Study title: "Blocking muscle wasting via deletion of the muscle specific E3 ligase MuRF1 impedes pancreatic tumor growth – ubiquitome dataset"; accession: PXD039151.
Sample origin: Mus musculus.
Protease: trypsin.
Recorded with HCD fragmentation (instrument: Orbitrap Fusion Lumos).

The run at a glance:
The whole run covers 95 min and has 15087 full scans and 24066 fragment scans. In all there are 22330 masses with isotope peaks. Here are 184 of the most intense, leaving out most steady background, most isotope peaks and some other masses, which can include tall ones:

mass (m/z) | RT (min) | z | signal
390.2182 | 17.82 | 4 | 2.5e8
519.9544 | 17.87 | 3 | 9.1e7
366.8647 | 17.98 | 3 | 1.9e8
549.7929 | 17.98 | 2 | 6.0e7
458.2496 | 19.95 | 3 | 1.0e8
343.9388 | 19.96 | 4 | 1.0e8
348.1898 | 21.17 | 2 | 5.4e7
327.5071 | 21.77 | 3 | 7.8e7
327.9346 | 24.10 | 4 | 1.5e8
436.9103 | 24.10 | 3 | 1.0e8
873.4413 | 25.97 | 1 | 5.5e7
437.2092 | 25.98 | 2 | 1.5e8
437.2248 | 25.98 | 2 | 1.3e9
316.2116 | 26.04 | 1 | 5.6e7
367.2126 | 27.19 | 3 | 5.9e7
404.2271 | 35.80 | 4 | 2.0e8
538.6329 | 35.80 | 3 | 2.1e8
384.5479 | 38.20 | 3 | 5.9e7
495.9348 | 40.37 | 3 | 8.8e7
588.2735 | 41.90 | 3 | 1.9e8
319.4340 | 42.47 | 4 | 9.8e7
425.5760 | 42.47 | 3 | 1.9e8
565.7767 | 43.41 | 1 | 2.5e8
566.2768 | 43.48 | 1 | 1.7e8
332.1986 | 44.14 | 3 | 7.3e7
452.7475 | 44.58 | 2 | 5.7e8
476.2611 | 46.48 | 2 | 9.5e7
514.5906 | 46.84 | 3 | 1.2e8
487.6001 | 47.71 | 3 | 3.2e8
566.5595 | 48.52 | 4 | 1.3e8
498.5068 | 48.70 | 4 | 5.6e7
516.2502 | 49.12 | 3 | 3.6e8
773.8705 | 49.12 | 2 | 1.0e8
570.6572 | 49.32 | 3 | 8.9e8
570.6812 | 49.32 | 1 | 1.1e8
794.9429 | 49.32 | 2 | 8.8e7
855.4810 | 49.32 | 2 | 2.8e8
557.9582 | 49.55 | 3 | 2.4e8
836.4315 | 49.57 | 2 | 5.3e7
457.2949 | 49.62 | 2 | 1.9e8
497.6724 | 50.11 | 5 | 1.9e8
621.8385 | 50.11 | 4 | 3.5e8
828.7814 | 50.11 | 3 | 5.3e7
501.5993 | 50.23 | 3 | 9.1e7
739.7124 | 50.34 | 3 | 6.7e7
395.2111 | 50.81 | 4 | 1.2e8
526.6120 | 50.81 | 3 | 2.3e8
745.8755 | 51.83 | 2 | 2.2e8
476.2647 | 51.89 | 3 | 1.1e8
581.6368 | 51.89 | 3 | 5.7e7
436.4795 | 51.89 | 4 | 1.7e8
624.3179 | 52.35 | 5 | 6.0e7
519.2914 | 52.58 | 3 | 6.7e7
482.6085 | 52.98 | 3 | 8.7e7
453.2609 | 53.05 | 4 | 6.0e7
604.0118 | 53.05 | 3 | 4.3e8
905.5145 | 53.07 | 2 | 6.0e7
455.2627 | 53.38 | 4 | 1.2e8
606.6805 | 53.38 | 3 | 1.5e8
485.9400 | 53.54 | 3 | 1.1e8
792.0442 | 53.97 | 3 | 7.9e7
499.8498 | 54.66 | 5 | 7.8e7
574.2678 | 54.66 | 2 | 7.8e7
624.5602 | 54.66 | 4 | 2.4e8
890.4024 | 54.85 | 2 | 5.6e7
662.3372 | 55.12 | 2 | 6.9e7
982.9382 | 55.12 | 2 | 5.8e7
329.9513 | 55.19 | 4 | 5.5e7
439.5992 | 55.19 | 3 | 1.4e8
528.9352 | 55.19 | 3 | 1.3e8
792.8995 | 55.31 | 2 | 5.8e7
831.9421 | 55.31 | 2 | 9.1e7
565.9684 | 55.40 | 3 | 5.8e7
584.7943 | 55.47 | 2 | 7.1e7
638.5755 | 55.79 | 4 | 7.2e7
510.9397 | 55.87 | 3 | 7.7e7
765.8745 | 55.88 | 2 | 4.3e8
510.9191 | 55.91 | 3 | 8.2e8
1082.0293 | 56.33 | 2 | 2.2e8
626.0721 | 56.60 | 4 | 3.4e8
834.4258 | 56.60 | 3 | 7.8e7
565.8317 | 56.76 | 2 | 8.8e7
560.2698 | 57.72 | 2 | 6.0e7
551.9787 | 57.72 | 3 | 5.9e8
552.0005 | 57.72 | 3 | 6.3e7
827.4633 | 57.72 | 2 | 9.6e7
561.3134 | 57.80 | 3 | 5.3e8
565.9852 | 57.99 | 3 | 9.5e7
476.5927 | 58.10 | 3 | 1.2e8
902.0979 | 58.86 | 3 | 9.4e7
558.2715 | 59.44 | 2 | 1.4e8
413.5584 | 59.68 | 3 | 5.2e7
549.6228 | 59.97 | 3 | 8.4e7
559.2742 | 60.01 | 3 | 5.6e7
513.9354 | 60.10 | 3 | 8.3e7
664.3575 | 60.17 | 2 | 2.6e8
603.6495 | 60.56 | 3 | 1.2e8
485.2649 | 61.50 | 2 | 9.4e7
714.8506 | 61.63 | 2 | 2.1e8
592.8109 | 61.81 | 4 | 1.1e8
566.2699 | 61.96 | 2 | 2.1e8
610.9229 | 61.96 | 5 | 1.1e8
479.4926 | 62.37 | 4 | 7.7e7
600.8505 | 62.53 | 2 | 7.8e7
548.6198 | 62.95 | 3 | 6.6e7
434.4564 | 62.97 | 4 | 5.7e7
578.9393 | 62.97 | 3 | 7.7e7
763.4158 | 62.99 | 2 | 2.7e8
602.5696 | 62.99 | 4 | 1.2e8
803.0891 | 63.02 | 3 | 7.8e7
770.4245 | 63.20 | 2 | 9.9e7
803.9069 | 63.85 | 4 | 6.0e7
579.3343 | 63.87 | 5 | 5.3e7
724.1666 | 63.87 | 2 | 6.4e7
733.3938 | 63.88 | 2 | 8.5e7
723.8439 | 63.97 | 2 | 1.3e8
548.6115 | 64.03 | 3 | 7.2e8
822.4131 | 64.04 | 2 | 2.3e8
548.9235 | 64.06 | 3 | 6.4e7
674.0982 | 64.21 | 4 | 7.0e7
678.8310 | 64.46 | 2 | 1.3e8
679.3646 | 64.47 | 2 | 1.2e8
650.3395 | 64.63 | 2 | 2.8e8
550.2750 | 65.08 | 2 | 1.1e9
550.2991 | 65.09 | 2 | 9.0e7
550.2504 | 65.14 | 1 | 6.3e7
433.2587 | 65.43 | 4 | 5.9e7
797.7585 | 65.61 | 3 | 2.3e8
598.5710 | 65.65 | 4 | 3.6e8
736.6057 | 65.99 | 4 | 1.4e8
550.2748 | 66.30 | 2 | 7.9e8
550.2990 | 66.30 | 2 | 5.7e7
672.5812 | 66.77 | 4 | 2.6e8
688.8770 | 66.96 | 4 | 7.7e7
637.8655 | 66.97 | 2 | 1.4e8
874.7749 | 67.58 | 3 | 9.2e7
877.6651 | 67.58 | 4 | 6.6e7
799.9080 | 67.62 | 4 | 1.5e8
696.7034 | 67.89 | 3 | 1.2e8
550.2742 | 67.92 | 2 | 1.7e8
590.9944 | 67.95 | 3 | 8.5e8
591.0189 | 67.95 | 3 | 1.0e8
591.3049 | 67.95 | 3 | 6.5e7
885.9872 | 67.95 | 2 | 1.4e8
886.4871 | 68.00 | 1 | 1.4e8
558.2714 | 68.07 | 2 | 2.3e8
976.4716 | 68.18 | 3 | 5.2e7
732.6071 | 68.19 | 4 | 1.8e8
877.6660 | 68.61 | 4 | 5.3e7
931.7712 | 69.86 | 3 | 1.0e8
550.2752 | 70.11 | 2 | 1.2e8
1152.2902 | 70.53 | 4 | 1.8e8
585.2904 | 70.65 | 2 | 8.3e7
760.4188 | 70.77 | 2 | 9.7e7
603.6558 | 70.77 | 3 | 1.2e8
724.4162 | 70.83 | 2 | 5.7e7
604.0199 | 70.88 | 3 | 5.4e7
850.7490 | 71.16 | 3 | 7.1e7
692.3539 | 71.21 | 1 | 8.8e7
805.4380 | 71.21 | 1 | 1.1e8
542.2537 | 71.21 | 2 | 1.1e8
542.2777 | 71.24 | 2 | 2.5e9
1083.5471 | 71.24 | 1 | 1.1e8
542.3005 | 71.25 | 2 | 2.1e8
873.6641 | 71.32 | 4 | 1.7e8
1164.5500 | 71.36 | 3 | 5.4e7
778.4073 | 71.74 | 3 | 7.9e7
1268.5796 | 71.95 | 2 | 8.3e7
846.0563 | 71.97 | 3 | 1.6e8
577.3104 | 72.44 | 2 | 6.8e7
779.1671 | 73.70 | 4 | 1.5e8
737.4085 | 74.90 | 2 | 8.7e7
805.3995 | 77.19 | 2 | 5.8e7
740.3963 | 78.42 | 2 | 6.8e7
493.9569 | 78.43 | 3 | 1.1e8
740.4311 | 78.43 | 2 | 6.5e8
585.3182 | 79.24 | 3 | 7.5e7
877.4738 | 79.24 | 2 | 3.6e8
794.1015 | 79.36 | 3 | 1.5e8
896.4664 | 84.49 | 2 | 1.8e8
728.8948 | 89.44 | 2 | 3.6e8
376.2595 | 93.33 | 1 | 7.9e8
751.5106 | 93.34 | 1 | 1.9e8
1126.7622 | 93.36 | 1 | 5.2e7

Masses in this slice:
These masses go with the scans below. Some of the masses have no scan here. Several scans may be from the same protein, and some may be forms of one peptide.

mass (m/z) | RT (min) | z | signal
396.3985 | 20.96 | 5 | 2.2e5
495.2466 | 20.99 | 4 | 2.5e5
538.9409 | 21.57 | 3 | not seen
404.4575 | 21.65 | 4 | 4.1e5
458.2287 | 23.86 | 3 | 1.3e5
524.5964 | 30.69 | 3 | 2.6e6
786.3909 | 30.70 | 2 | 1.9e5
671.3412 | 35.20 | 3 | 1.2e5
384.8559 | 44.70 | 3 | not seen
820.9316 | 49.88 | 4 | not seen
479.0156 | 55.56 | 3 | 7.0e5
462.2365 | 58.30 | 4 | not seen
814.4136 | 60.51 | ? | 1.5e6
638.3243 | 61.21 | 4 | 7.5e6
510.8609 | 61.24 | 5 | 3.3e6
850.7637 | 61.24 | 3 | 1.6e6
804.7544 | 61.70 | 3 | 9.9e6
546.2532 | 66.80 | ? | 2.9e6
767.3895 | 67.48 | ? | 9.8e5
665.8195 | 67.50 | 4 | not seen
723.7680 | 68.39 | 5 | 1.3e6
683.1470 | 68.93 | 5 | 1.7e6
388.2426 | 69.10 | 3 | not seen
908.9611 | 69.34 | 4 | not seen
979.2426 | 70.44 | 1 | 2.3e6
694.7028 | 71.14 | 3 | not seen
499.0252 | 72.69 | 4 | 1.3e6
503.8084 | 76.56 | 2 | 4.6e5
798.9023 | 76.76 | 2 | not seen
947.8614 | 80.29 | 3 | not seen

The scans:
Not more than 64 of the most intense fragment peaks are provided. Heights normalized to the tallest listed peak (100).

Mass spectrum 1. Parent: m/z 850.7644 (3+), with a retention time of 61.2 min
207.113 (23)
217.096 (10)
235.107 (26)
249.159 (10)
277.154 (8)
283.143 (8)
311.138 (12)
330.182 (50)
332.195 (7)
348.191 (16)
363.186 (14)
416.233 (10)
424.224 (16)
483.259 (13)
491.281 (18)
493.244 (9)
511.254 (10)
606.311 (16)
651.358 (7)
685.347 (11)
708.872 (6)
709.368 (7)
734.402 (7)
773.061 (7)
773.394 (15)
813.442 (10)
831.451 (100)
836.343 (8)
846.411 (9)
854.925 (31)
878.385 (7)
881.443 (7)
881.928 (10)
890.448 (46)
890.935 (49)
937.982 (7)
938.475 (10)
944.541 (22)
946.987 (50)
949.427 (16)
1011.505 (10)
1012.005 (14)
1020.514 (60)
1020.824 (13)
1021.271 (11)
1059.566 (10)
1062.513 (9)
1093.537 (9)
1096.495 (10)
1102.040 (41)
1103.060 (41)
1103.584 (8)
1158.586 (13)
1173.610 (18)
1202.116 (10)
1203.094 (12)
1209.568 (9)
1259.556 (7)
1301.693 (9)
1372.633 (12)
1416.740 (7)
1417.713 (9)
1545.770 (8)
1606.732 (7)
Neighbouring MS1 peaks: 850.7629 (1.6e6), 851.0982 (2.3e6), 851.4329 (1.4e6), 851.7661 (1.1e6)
Annotated peaks: 363.186 y3; 491.281 y4; 606.311 y5; 734.402 y6; 831.451 y7; 416.233 y7++; 944.541 y8; 1059.566 y9; 1173.610 y10; 1301.693 y11; 651.358 y11++; 1416.740 y12; 708.872 y12++; 1545.770 y13; 773.394 y13++; 854.925 y14++; 890.448 y15++; 946.987 y16++; 1020.514 y17++; 1102.040 y18++; 1158.586 y19++; 1202.116 y20++; 235.107 b2; 348.191 b3; 511.254 b4; 1606.732 b13; 813.442 y7-H2O; 846.411 y14-NH3++; 881.443 y15-H2O++; 881.928 y15-NH3++; 937.982 y16-H2O++; 938.475 y16-NH3++; 1011.505 y17-H2O++; 1012.005 y17-NH3++; 1093.537 y18-NH3++; 217.096 b2-H2O; 330.182 b3-H2O; 493.244 b4-H2O; 207.113 a2; 483.259 a4; 249.159 int(LY-CO); 277.154 int(LY); 283.143 int(YF-CO); 311.138 int(YF); 332.195 int(FLA); 424.224 int(LYF); 685.347 int(PKDKSE); 709.368 y12++ isotope
Candidates:
1. FSLYFLAYEDKNDIPKDKSEK	very strong
Protein: Lactoylglutathione lyase (Glo1, Q9CPU0)

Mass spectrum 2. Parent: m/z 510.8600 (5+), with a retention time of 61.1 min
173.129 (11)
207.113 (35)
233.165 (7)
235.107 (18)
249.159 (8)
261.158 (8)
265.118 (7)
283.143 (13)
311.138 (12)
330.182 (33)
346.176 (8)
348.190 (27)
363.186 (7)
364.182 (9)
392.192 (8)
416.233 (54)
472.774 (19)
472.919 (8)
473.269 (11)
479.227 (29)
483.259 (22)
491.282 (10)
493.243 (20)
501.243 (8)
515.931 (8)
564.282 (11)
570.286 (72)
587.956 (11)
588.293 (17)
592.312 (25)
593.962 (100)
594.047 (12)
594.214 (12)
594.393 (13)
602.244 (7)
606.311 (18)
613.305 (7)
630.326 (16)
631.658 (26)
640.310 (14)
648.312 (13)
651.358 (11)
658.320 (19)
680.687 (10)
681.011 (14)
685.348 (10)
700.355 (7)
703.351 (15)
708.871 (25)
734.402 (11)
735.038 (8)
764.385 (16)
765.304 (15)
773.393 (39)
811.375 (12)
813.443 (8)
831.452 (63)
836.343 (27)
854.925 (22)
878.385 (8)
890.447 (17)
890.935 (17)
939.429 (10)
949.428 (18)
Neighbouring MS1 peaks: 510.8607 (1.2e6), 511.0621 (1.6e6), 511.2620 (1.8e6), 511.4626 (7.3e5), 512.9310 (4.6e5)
Same neutral mass as scan 1, at another charge and at about the same time. Recurring here: scan 1's y6, y7, y7++, y11++, y12++, y13++, y14++ and y15++.
Annotated peaks: 363.186 y3; 491.282 y4; 606.311 y5; 734.402 y6; 831.452 y7; 416.233 y7++; 472.774 y8++; 651.358 y11++; 708.871 y12++; 472.919 y12+++; 773.393 y13++; 515.931 y13+++; 854.925 y14++; 570.286 y14+++; 890.447 y15++; 593.962 y15+++; 631.658 y16+++; 680.687 y17+++; 735.038 y18+++; 235.107 b2; 348.190 b3; 658.320 b5; 473.269 y4-H2O; 588.293 y5-H2O; 813.443 y7-H2O; 700.355 y12-NH3++; 764.385 y13-H2O++; 330.182 b3-H2O; 493.243 b4-H2O; 640.310 b5-H2O; 207.113 a2; 630.326 a5; 283.143 int(YF-CO); 311.138 int(YF); 685.348 int(PKDKSE)
Candidates:
1. FSLYFLAYEDKNDIPKDKSEK	very strong
Protein: Lactoylglutathione lyase (Glo1, Q9CPU0)

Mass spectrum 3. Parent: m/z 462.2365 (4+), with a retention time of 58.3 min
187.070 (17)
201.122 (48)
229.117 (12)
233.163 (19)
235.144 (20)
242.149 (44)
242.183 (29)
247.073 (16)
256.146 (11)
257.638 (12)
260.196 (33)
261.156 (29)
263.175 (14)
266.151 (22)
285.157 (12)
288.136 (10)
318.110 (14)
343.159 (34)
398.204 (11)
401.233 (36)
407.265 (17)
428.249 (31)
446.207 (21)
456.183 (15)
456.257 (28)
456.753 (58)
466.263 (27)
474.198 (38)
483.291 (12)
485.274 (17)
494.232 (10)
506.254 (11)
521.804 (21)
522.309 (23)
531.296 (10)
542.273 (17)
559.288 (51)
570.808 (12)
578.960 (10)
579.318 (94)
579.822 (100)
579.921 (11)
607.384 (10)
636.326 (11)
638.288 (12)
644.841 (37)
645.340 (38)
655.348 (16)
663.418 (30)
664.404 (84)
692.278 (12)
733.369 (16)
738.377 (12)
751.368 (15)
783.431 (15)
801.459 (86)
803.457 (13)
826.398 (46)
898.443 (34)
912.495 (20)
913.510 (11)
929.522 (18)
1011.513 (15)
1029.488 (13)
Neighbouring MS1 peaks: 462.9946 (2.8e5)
Annotated peaks: nothing assigned
Candidates: not identified

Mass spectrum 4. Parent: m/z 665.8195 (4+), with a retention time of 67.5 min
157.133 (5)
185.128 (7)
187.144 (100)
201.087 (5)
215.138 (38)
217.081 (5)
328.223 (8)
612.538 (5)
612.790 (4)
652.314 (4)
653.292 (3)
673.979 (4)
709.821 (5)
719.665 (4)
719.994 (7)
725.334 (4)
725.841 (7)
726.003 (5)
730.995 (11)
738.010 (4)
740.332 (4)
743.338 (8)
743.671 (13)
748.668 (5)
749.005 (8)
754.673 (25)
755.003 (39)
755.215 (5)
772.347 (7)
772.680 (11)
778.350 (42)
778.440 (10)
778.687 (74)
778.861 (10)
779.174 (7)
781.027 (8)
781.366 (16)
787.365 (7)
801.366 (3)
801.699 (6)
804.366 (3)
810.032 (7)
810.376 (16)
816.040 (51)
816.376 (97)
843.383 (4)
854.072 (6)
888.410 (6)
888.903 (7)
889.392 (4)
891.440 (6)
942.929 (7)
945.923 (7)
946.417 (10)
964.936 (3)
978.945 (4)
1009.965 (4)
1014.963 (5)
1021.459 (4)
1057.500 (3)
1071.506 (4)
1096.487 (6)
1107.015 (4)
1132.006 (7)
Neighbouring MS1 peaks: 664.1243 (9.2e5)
Annotated peaks: nothing assigned
Candidates: no reliable match

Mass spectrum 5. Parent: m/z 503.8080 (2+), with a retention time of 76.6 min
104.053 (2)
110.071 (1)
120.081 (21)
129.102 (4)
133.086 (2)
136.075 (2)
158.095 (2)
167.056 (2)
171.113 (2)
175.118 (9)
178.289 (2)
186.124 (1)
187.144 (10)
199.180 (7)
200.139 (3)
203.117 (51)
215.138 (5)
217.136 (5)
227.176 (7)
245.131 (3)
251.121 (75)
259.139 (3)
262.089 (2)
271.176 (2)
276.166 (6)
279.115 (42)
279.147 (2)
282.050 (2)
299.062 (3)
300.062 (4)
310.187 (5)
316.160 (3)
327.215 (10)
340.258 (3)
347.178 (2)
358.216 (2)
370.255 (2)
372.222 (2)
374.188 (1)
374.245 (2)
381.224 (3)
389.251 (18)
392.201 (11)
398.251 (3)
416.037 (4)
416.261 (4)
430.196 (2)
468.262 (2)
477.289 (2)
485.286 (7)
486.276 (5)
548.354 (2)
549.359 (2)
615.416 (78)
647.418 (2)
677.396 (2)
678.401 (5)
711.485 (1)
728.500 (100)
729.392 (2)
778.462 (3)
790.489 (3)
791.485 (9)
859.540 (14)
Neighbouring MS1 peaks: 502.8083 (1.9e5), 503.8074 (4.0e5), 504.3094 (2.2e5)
Annotated peaks: 175.118 y1; 276.166 y2; 389.251 y3; 615.416 y5; 728.500 y6; 859.540 y7; 279.115 b2; 392.201 b3; 259.139 y2-NH3; 372.222 y3-NH3; 374.188 b3-H2O; 251.121 a2; 187.144 int(LT-CO); 199.180 int(IL-CO); 215.138 int(LT); 217.136 int(MI-CO); 227.176 int(IL); 245.131 int(MI); 340.258 int(ILL); 358.216 int(MIL); 104.053 M immonium; 120.081 F immonium
Candidates:
1. FMILLLTR	very strong
Protein: GTPase IMAP family member 4 (Gimap4, Q99JY3)

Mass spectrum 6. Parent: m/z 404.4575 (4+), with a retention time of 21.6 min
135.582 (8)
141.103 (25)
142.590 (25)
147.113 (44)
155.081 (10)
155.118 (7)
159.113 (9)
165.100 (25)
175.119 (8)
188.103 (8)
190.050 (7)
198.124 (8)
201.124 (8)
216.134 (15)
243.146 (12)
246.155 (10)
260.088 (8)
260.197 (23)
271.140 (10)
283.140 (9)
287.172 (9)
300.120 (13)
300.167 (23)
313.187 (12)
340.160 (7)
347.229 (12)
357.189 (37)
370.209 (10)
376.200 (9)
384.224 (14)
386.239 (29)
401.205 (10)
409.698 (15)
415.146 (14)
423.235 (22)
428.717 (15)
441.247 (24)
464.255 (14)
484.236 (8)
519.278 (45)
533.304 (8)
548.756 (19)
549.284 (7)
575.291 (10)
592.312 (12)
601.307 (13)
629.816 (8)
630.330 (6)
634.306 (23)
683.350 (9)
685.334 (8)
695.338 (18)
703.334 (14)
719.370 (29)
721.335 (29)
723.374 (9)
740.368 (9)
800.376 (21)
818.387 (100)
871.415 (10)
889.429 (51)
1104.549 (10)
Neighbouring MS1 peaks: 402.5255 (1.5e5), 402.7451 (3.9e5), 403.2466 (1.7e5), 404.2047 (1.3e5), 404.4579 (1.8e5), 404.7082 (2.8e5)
Annotated peaks: 147.113 y1; 260.197 y2; 347.229 y3; 519.278 y5; 634.306 y6; 721.335 y7; 818.387 y8; 409.698 y8++; 889.429 y9; 1104.549 y11; 601.307 y12++; 401.205 y12+++; 629.816 y13++; 357.189 b2; 386.239 y4-H2O; 703.334 y7-H2O; 800.376 y8-H2O; 871.415 y9-H2O; 340.160 b2-NH3; 155.081 int(GP); 198.124 int(SK-H2O); 201.124 int(SL); 216.134 int(SK); 260.088 int(DGS); 287.172 int(SKA); 300.120 int(PSD); 300.167 int(K[GG]G); 313.187 int(PSK); 370.209 int(GPSK); 384.224 int(PSKA); 415.146 int(PSDD)
Candidates:
1. NK[GG]GPSKAPSDDGSLK	strong
2. NKGPSK[GG]APSDDGSLK	very weak
Protein: Unconventional myosin-XVIIIa (Myo18a, Q9JMH9)

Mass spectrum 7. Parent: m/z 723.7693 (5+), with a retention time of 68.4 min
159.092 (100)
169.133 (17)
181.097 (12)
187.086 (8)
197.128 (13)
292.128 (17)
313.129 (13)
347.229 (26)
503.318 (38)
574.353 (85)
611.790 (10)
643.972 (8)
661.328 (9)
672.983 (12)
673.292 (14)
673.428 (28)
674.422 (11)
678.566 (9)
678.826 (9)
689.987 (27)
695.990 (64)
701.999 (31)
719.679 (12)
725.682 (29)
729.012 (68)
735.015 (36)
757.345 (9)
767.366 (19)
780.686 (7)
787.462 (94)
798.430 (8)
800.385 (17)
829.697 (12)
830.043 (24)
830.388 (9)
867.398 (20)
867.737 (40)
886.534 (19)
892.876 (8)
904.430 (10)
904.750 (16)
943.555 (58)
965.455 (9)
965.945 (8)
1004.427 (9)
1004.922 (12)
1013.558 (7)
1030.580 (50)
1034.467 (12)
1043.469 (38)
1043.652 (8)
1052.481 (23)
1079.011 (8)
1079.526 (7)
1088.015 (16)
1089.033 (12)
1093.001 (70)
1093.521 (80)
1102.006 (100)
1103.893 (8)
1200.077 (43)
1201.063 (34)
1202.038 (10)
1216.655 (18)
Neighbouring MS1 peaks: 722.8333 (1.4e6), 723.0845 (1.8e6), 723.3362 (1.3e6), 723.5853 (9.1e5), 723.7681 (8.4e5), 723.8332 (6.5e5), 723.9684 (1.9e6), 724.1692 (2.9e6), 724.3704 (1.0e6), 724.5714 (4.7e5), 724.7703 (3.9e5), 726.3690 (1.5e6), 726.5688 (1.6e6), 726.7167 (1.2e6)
Annotated peaks: 347.229 y3; 503.318 y5; 574.353 y6; 673.428 y7; 787.462 y8; 886.534 y9; 943.555 y10; 1030.580 y11; 1216.655 y12; 798.430 y24+++; 611.790 b11++; 661.328 b12++; 965.455 b18++; 643.972 b18+++; 672.983 b19+++; 1052.481 b20++; 701.999 b20+++; 1102.006 b21++; 735.015 b21+++; 767.366 b22+++; 1200.077 b23++; 800.385 b23+++; 1013.558 y11-NH3; 1043.469 b20-H2O++; 1093.001 b21-H2O++; 169.133 int(VP-CO); 197.128 int(VP); 159.092 W immonium
Candidates:
1. LGVHALSC[Carbamidomethyl]HGW[Trp->Kynurenin]VLGEHGDSSVPVWSGVNVAGVSLK	very weak
Protein: L-lactate dehydrogenase A chain (Ldha, P06151), if the peptide is right

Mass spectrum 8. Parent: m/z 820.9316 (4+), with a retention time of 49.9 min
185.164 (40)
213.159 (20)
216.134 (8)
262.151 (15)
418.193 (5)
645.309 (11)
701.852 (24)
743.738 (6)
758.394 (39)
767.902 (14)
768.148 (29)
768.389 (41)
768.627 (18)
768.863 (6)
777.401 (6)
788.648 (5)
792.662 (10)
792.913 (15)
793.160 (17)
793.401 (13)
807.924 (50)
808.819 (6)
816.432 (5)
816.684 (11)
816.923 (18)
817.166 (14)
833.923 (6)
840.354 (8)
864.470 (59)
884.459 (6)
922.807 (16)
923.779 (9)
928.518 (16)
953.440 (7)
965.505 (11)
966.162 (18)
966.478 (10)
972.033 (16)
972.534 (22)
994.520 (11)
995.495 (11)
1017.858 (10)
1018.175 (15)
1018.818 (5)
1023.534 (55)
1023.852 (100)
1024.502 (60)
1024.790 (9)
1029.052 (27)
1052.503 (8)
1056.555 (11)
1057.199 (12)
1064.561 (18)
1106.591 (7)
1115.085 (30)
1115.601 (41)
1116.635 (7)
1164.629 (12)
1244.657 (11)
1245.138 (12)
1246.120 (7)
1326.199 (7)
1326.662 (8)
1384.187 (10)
Annotated peaks: 262.151 y2; 645.309 y12++; 701.852 y13++; 758.394 y14++; 807.924 y15++; 864.470 y16++; 928.518 y17++; 972.033 y18++; 1029.052 y19++; 1064.561 y20++; 1115.085 y21++; 743.738 y21+++; 1164.629 y22++; 1244.657 y23++; 1326.199 y24++; 884.459 y24+++; 922.807 y25+++; 965.505 y26+++; 994.520 y27+++; 1023.534 y28+++; 1056.555 y29+++; 213.159 b2; 793.401 b7; 953.440 b8; 1052.503 b9; 833.923 b15++; 1106.591 y21-NH3++; 768.389 b14-H2O++; 768.863 b14-NH3++; 185.164 a2; 1024.502 a9; 816.432 precursor-H2O++++; 816.684 precursor-NH3++++; 216.134 int(SK); 418.193 int(SSKD); 972.534 y18++ isotope
Candidates:
1. IVSSKDYC[Carbamidomethyl]VTANSKLVIITAGARQQEGESR	very strong
Protein: L-lactate dehydrogenase A chain (Ldha, P06151)

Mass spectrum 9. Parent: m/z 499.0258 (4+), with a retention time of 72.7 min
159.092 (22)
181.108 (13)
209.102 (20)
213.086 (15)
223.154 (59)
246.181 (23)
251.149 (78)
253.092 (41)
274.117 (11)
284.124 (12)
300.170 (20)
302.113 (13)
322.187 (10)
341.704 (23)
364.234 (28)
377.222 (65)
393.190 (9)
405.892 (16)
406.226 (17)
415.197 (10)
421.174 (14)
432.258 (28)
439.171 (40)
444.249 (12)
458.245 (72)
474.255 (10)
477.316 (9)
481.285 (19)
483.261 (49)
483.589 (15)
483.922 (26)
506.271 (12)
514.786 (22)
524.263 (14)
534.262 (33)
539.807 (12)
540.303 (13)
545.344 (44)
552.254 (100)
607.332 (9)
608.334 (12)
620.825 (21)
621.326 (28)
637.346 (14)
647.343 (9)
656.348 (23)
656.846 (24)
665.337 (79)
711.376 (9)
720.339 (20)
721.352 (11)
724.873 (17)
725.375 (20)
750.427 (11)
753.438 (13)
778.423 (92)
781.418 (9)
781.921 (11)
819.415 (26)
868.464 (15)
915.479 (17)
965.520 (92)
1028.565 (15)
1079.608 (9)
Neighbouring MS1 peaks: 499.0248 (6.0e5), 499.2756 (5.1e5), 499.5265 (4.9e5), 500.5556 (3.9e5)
Annotated peaks: 246.181 y2; 432.258 y3; 545.344 y4; 341.704 y5++; 753.438 y6; 377.222 y6++; 868.464 y7; 965.520 y8; 483.261 y8++; 539.807 y9++; 608.334 y10++; 405.892 y10+++; 481.285 y12+++; 253.092 b2; 439.171 b3; 552.254 b4; 665.337 b5; 778.423 b6; 915.479 b7; 458.245 b7++; 1028.565 b8; 514.786 b8++; 620.825 b10++; 656.348 b11++; 724.873 b12++; 483.589 b12+++; 781.418 b13++; 474.255 y8-H2O++; 647.343 b11-H2O++; 524.263 a4; 637.346 a5; 750.427 a6; 181.108 int(AH-CO); 209.102 int(AH); 213.086 int(PD); 223.154 int(LH-CO); 251.149 int(LH); 274.117 int(DW-CO); 284.124 int(PDA); 300.170 int(WL); 302.113 int(DW); 322.187 int(AHL); 364.234 int(ILH); 415.197 int(DWL); 477.316 int(LILH); 534.262 int(PDAHL); 720.339 int(PDAHLW); 159.092 W immonium; 406.226 y10+++ isotope; 483.922 b12+++ isotope; 540.303 y9++ isotope; 621.326 b10++ isotope; 656.846 b11++ isotope; 725.375 b12++ isotope; 781.921 b13++ isotope
Candidates:
1. HDWLILHIPDAHLWVK	very strong
Protein: Small ribosomal subunit protein mS29 (Dap3, Q9ER88)

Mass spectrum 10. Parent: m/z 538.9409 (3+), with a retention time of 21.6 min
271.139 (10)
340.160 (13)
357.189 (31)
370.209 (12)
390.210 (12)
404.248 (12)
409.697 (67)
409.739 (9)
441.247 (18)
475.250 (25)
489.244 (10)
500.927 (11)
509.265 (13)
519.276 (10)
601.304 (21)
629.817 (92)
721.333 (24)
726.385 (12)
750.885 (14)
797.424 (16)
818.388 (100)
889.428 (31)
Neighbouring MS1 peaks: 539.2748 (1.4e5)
Same neutral mass as scan 6, at another charge and at about the same time. Shared peaks include that scan's b2, y5, y7, y8, y8++, y9, y12++ and y13++.
Annotated peaks: 404.248 y4; 519.276 y5; 721.333 y7; 818.388 y8; 409.697 y8++; 889.428 y9; 509.265 y10++; 601.304 y12++; 629.817 y13++; 750.885 y14++; 500.927 y14+++; 357.189 b2; 726.385 b6; 797.424 b7; 340.160 b2-NH3; 390.210 b7-H2O++; 370.209 int(GPSK)
Candidates:
1. NK[GG]GPSKAPSDDGSLK	very strong
Protein: Unconventional myosin-XVIIIa (Myo18a, Q9JMH9)

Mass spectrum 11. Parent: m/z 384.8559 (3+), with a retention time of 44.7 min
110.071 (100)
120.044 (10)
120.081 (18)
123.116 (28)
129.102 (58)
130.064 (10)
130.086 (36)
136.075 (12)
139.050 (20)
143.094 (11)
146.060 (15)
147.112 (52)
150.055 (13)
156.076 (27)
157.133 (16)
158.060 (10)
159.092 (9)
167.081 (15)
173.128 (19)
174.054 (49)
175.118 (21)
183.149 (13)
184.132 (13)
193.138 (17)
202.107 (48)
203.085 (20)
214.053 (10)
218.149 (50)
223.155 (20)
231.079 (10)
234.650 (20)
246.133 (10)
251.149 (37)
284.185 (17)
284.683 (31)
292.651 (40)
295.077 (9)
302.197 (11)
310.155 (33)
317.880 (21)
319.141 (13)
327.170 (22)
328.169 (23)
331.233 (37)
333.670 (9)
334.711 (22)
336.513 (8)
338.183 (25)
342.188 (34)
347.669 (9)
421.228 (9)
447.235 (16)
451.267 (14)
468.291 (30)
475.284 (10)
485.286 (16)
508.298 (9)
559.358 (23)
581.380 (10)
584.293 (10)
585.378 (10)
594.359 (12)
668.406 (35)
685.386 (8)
Annotated peaks: nothing assigned
Candidates: no peptide assigned

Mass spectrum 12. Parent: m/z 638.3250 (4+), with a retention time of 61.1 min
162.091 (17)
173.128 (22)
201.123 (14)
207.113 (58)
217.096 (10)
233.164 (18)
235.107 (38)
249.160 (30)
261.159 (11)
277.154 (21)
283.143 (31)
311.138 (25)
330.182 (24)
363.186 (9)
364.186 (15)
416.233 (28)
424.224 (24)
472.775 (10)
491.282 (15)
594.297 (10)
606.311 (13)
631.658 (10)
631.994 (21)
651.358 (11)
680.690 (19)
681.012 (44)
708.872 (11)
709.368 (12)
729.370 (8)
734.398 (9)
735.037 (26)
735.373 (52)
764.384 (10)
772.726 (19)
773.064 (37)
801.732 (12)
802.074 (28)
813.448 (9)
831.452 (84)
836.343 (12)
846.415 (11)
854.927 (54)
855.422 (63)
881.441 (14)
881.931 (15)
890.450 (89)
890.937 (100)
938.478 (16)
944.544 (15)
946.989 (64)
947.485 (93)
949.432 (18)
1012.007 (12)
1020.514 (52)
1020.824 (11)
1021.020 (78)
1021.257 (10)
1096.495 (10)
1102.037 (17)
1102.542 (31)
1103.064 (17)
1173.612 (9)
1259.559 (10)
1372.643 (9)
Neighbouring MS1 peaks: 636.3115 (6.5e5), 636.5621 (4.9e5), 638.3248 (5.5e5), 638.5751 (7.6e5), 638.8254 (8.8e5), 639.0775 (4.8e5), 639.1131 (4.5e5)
Same neutral mass as scan 1, in a different charge state and at about the same time. Recurring here: that scan's y10, y11++, y12++, y14++, y15++, y16++, y17++ and y18++.
Annotated peaks: 363.186 y3; 491.282 y4; 606.311 y5; 734.398 y6; 831.452 y7; 416.233 y7++; 944.544 y8; 472.775 y8++; 1173.612 y10; 651.358 y11++; 708.872 y12++; 854.927 y14++; 890.450 y15++; 946.989 y16++; 631.658 y16+++; 1020.514 y17++; 680.690 y17+++; 1102.037 y18++; 735.037 y18+++; 772.726 y19+++; 801.732 y20+++; 235.107 b2; 802.074 b20+++; 813.448 y7-H2O; 764.384 y13-H2O++; 846.415 y14-NH3++; 881.441 y15-H2O++; 881.931 y15-NH3++; 938.478 y16-NH3++; 1012.007 y17-NH3++; 217.096 b2-H2O; 330.182 b3-H2O; 207.113 a2; 173.128 int(SL-CO); 201.123 int(SL); 233.164 int(FL-CO); 249.160 int(LY-CO); 261.159 int(FL); 277.154 int(LY); 283.143 int(YF-CO); 311.138 int(YF); 364.186 int(SLY); 424.224 int(LYF); 631.994 y16+++ isotope; 709.368 y12++ isotope; 735.373 y18+++ isotope; 773.064 y19+++ isotope; 855.422 y14++ isotope; 947.485 y16++ isotope; 1021.020 y17++ isotope; 1102.542 y18++ isotope
Candidates:
1. FSLYFLAYEDKNDIPKDKSEK	very strong
Protein: Lactoylglutathione lyase (Glo1, Q9CPU0)

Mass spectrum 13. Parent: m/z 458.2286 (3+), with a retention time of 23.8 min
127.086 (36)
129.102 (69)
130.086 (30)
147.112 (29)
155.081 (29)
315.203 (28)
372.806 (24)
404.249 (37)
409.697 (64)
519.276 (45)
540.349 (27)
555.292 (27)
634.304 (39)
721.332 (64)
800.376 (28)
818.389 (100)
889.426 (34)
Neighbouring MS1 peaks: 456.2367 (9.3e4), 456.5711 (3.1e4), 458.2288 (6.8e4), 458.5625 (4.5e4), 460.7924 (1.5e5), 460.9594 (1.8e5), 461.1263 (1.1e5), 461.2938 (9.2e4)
Compared with scan 10, the neutral mass is about 242.14 Da lighter. Recurring here: scan 10's y4, y5, y7, y8, y8++ and y9. Moved by the same mass: scan 10's b7 to 555.292 (b5 here).
Annotated peaks: 147.112 y1; 404.249 y4; 519.276 y5; 634.304 y6; 721.332 y7; 818.389 y8; 409.697 y8++; 889.426 y9; 155.081 b2; 555.292 b5; 129.102 y1-H2O; 130.086 y1-NH3; 800.376 y8-H2O; 127.086 a2
Candidates:
1. GPSK[GG]APSDDGSLK	very strong
Protein: Unconventional myosin-XVIIIa (Myo18a, Q9JMH9)

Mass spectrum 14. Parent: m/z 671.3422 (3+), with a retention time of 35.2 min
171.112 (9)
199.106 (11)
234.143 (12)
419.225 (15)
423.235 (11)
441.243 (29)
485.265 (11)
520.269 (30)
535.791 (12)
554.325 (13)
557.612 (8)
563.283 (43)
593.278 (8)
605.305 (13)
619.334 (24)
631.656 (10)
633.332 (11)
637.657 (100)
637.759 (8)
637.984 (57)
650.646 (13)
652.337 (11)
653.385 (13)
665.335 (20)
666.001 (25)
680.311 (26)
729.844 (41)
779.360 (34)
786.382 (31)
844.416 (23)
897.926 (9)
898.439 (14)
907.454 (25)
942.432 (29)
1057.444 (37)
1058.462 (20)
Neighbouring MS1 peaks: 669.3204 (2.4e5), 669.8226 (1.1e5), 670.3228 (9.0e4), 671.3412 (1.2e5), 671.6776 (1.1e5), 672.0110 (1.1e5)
Annotated peaks: 234.143 y2; 419.225 y4; 520.269 y5; 619.334 y6; 779.360 y7; 942.432 y8; 1057.444 y9; 593.278 y10++; 680.311 y12++; 729.844 y13++; 786.382 y14++; 907.454 y15++; 605.305 y15+++; 637.657 y16+++; 199.106 b2; 441.243 b3; 554.325 b4; 653.385 b5; 535.791 b9++; 898.439 y15-H2O++; 423.235 b3-H2O; 171.112 a2; 665.335 precursor-H2O+++
Candidates:
1. TPK[GG]IVSSKDYC[Carbamidomethyl]VTANSK	very strong
Protein: L-lactate dehydrogenase A chain (Ldha, P06151)

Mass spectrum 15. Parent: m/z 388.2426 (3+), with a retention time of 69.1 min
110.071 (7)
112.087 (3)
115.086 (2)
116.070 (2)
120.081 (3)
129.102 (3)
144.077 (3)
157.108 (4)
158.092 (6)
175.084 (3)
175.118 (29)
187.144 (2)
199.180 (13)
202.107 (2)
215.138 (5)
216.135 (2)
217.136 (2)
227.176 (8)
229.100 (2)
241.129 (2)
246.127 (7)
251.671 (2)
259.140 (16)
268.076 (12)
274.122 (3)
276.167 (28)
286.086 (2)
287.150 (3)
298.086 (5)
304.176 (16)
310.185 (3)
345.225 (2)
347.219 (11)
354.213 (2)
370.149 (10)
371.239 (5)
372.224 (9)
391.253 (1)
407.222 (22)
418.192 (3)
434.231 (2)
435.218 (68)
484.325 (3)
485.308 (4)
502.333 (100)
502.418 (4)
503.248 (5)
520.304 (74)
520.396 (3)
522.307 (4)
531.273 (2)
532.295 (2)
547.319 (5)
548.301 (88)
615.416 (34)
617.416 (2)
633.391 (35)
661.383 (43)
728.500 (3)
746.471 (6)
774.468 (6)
Against scan 5, the neutral mass is about 156.10 Da heavier. Recurring here: that scan's y1, y2, y5 and y6. Shifted by that mass: scan 5's b2 to 435.218 (b3 here), b3 to 548.301 (b4 here).
Annotated peaks: 175.118 y1; 276.167 y2; 502.333 y4; 251.671 y4++; 615.416 y5; 728.500 y6; 304.176 b2; 435.218 b3; 548.301 b4; 661.383 b5; 774.468 b6; 157.108 y1-H2O; 158.092 y1-NH3; 259.140 y2-NH3; 371.239 y3-H2O; 372.224 y3-NH3; 484.325 y4-H2O; 485.308 y4-NH3; 287.150 b2-NH3; 144.077 b2-NH3++; 418.192 b3-NH3; 531.273 b4-NH3; 407.222 a3; 520.304 a4; 633.391 a5; 746.471 a6; 187.144 int(LT-CO); 199.180 int(IL-CO); 215.138 int(LT); 227.176 int(IL); 112.087 R-NH3 immonium; 120.081 F immonium
Candidates:
1. RFMILLLTR	very strong
Protein: GTPase IMAP family member 4 (Gimap4, Q99JY3)

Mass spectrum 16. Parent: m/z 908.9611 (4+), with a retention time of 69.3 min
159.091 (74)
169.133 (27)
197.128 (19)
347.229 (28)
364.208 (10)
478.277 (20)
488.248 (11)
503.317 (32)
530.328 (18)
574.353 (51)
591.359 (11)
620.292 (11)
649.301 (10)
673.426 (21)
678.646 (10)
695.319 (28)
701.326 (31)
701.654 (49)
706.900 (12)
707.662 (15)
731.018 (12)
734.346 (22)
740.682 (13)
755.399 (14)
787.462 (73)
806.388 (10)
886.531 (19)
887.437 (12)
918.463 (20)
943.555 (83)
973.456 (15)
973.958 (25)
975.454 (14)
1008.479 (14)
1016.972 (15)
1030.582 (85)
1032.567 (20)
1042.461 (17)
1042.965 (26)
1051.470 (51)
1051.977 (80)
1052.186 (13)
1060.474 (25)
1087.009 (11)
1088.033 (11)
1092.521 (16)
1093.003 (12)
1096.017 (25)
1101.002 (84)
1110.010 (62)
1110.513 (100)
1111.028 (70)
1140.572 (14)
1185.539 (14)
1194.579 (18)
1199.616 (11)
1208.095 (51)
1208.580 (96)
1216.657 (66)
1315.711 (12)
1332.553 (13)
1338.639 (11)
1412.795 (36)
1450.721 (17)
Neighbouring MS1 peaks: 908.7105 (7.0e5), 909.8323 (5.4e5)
Annotated peaks: 347.229 y3; 503.317 y5; 574.353 y6; 673.426 y7; 787.462 y8; 886.531 y9; 943.555 y10; 1030.582 y11; 1216.657 y12; 1315.711 y13; 1412.795 y14; 706.900 y14++; 1208.095 y24++; 478.277 b5; 591.359 b6; 488.248 b9++; 1111.028 b21++; 806.388 b23+++; 1199.616 y24-NH3++; 169.133 int(VP-CO); 197.128 int(VP); 159.091 W immonium
Candidates:
1. LGVHALSC[Carbamidomethyl]HGWVLGEHGDSSVPVWSGVNVAGVSLK and a sodium ion in place of a proton (+21.982 Da), position not fixed by the fragments	weak
Protein: L-lactate dehydrogenase A chain (Ldha, P06151), if the peptide is right

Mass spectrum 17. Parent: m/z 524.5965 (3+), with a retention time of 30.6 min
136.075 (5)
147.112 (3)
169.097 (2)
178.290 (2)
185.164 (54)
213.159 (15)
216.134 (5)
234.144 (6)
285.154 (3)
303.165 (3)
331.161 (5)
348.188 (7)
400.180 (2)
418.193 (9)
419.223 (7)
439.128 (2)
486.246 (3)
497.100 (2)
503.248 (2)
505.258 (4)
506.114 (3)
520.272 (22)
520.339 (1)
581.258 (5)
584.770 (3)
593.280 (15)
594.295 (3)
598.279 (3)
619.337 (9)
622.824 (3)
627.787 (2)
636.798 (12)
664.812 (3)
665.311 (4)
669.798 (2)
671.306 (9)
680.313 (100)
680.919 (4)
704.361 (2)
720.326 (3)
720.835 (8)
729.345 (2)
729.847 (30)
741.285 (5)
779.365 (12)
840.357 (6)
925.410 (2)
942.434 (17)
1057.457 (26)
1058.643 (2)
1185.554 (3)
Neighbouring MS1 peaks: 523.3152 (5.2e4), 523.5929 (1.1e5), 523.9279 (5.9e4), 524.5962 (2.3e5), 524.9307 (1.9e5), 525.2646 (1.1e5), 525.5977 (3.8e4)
Relative to scan 14, this peptide measures about 440.24 Da lighter. Recurring here: scan 14's y5, y6, y7, y8, y9, y10++, y12++ and y13++.
Annotated peaks: 147.112 y1; 234.144 y2; 348.188 y3; 419.223 y4; 520.272 y5; 619.337 y6; 779.365 y7; 942.434 y8; 1057.457 y9; 1185.554 y10; 593.280 y10++; 636.798 y11++; 680.313 y12++; 729.847 y13++; 213.159 b2; 216.134 y2-H2O; 331.161 y3-NH3; 503.248 y5-NH3; 925.410 y8-NH3; 584.770 y10-NH3++; 627.787 y11-H2O++; 671.306 y12-H2O++; 720.835 y13-H2O++; 185.164 a2; 285.154 int(SSK-H2O); 303.165 int(SSK); 418.193 int(SSKD); 439.128 int(DYC[Carbamidomethyl]); 136.075 Y immonium
Candidates:
1. IVSSKDYC[Carbamidomethyl]VTANSK	very strong
Protein: L-lactate dehydrogenase A chain (Ldha, P06151)

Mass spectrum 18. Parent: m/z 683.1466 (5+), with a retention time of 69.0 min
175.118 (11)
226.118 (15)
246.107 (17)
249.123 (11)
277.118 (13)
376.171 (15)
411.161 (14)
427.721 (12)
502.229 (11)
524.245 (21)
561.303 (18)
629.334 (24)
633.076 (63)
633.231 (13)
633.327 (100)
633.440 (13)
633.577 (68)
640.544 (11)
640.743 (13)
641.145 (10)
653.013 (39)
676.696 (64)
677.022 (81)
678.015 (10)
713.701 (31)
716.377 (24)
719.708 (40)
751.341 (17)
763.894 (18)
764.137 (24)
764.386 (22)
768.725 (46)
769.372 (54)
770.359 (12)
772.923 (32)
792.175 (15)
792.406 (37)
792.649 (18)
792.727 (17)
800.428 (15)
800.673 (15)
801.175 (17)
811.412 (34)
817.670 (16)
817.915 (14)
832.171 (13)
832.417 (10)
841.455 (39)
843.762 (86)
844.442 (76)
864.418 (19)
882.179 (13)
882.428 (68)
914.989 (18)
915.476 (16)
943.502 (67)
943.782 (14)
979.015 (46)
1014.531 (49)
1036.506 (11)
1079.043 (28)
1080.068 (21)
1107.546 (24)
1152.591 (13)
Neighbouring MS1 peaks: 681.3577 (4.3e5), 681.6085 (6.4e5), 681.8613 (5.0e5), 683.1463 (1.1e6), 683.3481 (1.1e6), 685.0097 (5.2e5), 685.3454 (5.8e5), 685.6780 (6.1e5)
Annotated peaks: 175.118 y1; 716.377 y11++; 772.923 y12++; 841.455 y13++; 561.303 y13+++; 914.989 y14++; 943.502 y15++; 629.334 y15+++; 979.015 y16++; 653.013 y16+++; 1014.531 y17++; 676.696 y17+++; 1079.043 y18++; 719.708 y18+++; 1152.591 y19++; 768.725 y19+++; 792.406 y20+++; 811.412 y21+++; 843.762 y22+++; 246.107 b3; 882.428 b9; 1036.506 b11; 1107.546 b12; 751.341 b8-H2O; 376.171 b8-H2O++; 864.418 b9-H2O; 226.118 int(PGA); 249.123 int(FE-CO); 277.118 int(FE); 411.161 int(GSHE); 502.229 int(PGAFE)
Candidates:
1. SGTIGSHELPGAFEAAGFHLNEHLYSMIIRR as its M+1 isotope	strong
Protein: Calpain small subunit 1 (Capns1, O88456)

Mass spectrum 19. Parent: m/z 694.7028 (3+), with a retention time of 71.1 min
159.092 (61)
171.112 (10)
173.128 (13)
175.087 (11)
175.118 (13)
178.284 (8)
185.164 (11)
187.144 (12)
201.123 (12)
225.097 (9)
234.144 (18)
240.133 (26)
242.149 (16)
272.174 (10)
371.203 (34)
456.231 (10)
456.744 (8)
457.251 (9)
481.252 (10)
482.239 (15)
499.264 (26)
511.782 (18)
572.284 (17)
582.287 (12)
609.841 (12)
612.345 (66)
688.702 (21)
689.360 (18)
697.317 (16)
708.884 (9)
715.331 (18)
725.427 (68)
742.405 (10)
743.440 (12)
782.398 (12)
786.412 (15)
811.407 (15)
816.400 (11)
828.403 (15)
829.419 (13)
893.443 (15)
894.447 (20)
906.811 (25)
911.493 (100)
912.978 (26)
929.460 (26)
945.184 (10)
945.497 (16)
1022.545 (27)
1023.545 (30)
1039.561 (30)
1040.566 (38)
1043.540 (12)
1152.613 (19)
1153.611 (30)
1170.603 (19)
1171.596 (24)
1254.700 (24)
Annotated peaks: 234.144 y2; 371.203 y3; 499.264 y4; 612.345 y5; 725.427 y6; 911.493 y7; 1040.566 y8; 1254.700 y10; 912.978 y15++; 715.331 b6; 828.403 b7; 929.460 b8; 1171.596 b10; 481.252 y4-H2O; 482.239 y4-NH3; 1022.545 y8-H2O; 1023.545 y8-NH3; 511.782 y8-H2O++; 240.133 b2-H2O; 582.287 b5-H2O; 697.317 b6-H2O; 456.231 b8-H2O++; 688.702 precursor-H2O+++; 225.097 int(HS); 242.149 int(IQ); 159.092 W immonium
Candidates:
1. EKDNIDITLQ[Deamidated]WLIQHSK	moderate
2. EKDNIDITLQWLIQHSK as its M+1 isotope	very weak
Protein: ADP-ribosylation factor-like protein 8B (Arl8b, Q9CQW2) (or a close relative)

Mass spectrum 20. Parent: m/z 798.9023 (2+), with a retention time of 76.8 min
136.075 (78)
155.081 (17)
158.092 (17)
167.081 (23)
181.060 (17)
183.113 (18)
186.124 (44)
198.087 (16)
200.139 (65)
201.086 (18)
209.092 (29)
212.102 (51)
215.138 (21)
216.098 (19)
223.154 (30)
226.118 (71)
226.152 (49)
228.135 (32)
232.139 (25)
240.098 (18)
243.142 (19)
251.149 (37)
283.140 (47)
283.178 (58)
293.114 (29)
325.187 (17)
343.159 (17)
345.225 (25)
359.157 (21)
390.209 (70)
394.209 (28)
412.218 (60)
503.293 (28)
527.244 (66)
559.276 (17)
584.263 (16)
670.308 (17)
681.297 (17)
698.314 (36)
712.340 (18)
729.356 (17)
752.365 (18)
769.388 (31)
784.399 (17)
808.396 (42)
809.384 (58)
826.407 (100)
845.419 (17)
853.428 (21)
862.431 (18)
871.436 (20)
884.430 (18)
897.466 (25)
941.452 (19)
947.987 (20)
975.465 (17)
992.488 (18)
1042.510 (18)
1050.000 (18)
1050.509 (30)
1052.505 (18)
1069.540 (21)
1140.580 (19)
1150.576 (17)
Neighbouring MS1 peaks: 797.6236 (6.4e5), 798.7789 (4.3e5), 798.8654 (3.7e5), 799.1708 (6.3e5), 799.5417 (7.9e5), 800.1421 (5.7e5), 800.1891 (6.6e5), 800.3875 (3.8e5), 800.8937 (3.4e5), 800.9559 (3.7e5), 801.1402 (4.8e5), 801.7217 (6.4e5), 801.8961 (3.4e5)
Annotated peaks: nothing assigned
Candidates: none found

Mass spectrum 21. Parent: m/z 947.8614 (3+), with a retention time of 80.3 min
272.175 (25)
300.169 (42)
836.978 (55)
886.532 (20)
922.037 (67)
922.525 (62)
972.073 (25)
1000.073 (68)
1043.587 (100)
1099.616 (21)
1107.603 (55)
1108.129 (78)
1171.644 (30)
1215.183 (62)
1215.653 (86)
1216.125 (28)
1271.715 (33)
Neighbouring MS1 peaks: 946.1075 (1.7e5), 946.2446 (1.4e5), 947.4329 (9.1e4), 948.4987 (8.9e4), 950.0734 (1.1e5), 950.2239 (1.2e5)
Annotated peaks: 836.978 y15++; 886.532 y16++; 922.037 y17++; 1000.073 y19++; 1043.587 y20++; 1107.603 y21++; 1171.644 y22++; 1215.183 y23++; 1271.715 y24++; 300.169 b2; 272.175 a2
Candidates:
1. WLLSQQSGVAVPATLAFTYRPPGLLR	strong
Protein: Carnosine synthase 1 (Carns1, Q6ZPS2)

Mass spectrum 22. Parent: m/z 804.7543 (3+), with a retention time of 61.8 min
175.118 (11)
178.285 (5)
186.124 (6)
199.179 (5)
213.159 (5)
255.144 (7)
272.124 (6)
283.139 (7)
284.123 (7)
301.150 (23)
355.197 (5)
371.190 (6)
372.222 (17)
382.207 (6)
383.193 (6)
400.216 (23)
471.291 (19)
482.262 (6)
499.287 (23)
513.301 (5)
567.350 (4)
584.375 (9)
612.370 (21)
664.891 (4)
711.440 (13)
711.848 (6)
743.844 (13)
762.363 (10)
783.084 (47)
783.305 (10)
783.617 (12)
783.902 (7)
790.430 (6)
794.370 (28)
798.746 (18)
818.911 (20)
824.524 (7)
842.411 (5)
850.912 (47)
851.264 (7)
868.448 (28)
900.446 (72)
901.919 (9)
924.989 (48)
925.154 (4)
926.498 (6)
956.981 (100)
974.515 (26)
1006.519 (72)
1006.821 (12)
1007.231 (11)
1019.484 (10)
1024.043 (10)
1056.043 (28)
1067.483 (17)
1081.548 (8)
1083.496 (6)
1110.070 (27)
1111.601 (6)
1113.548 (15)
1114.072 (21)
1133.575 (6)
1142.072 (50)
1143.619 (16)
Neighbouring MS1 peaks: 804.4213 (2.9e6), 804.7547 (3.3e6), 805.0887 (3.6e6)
Annotated peaks: nothing assigned
Candidates: unidentified

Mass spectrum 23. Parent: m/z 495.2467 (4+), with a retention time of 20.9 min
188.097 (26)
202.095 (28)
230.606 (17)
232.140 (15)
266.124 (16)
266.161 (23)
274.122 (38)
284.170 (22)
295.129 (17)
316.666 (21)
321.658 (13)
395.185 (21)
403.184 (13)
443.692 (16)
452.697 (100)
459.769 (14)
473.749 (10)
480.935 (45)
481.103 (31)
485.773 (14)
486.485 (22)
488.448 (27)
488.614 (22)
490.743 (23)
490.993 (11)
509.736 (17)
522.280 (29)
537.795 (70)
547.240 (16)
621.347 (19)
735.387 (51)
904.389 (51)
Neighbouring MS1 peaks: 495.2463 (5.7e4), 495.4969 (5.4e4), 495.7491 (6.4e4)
Annotated peaks: 284.170 y2; 522.280 y4; 621.347 y5; 735.387 y6; 537.795 y8++; 266.124 b3; 403.184 b4; 202.095 b4++; 230.606 b5++; 547.240 b6; 274.122 b6++; 395.185 b8++; 904.389 b9; 452.697 b9++; 266.161 y2-H2O; 321.658 b7-H2O++; 443.692 b9-H2O++; 490.743 precursor-H2O++++; 490.993 precursor-NH3++++
Candidates:
1. HGAHGSLEDPK[GG]NVTHHK	very strong
Protein: Ubiquitin-associated domain-containing protein 1 (Ubac1, Q8VDI7)

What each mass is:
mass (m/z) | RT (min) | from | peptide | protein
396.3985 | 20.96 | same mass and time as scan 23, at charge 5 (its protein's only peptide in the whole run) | HGAHGSLEDPK[GG]NVTHHK | Ubac1 (rests on one peptide)
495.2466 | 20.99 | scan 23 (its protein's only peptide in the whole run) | HGAHGSLEDPK[GG]NVTHHK | Ubac1 (rests on one peptide)
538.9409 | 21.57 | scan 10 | NK[GG]GPSKAPSDDGSLK | Myo18a
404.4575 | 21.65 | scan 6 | NK[GG]GPSKAPSDDGSLK (site uncertain) | Myo18a
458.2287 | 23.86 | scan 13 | GPSK[GG]APSDDGSLK | Myo18a
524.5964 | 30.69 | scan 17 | IVSSKDYC[Carbamidomethyl]VTANSK | Ldha
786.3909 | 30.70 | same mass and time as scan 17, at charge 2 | IVSSKDYC[Carbamidomethyl]VTANSK | Ldha
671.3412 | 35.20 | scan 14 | TPK[GG]IVSSKDYC[Carbamidomethyl]VTANSK | Ldha
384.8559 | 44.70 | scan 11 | unknown | -
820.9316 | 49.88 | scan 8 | IVSSKDYC[Carbamidomethyl]VTANSKLVIITAGARQQEGESR | Ldha
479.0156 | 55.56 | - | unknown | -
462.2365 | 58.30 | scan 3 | unknown | -
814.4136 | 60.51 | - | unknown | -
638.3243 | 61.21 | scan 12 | FSLYFLAYEDKNDIPKDKSEK | Glo1
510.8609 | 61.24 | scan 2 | FSLYFLAYEDKNDIPKDKSEK | Glo1
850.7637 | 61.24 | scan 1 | FSLYFLAYEDKNDIPKDKSEK | Glo1
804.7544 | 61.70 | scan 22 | unknown | -
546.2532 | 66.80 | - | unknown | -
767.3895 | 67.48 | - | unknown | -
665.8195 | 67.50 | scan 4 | unknown | -
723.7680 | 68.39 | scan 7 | LGVHALSC[Carbamidomethyl]HGW[Trp->Kynurenin]VLGEHGDSSVPVWSGVNVAGVSLK (only a guess) | Ldha, if the peptide is right
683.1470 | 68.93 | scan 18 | SGTIGSHELPGAFEAAGFHLNEHLYSMIIRR as its M+1 isotope | Capns1
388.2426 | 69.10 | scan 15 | RFMILLLTR | Gimap4
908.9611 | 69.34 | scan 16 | LGVHALSC[Carbamidomethyl]HGWVLGEHGDSSVPVWSGVNVAGVSLK with a sodium ion in place of a proton (+21.982 Da); the site is not settled (only a guess) | Ldha, if the peptide is right
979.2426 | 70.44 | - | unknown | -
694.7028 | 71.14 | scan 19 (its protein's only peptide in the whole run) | EKDNIDITLQ[Deamidated]WLIQHSK (uncertain) | Arl8b (or a close relative) (rests on one peptide)
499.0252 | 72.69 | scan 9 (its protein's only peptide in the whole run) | HDWLILHIPDAHLWVK | Dap3 (rests on one peptide)
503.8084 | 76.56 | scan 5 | FMILLLTR | Gimap4
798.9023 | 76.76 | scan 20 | unknown | -
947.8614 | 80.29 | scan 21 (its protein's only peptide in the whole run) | WLLSQQSGVAVPATLAFTYRPPGLLR | Carns1 (rests on one peptide)

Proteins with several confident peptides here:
- Scans 5 and 15: 2 peptides of GTPase IMAP family member 4 (Gimap4, Q99JY3). These scans cover residues 147-155 of its 328 residues.
- Scans 6, 10 and 13: 2 peptides of Unconventional myosin-XVIIIa (Myo18a, Q9JMH9). These scans cover residues 1986-2000 of its 2050 residues.
- Scans 8, 14 and 17: 3 peptides of L-lactate dehydrogenase A chain (Ldha, P06151). These scans cover residues 74-106 of its 332 residues. Scans 7 and 16 may belong here too.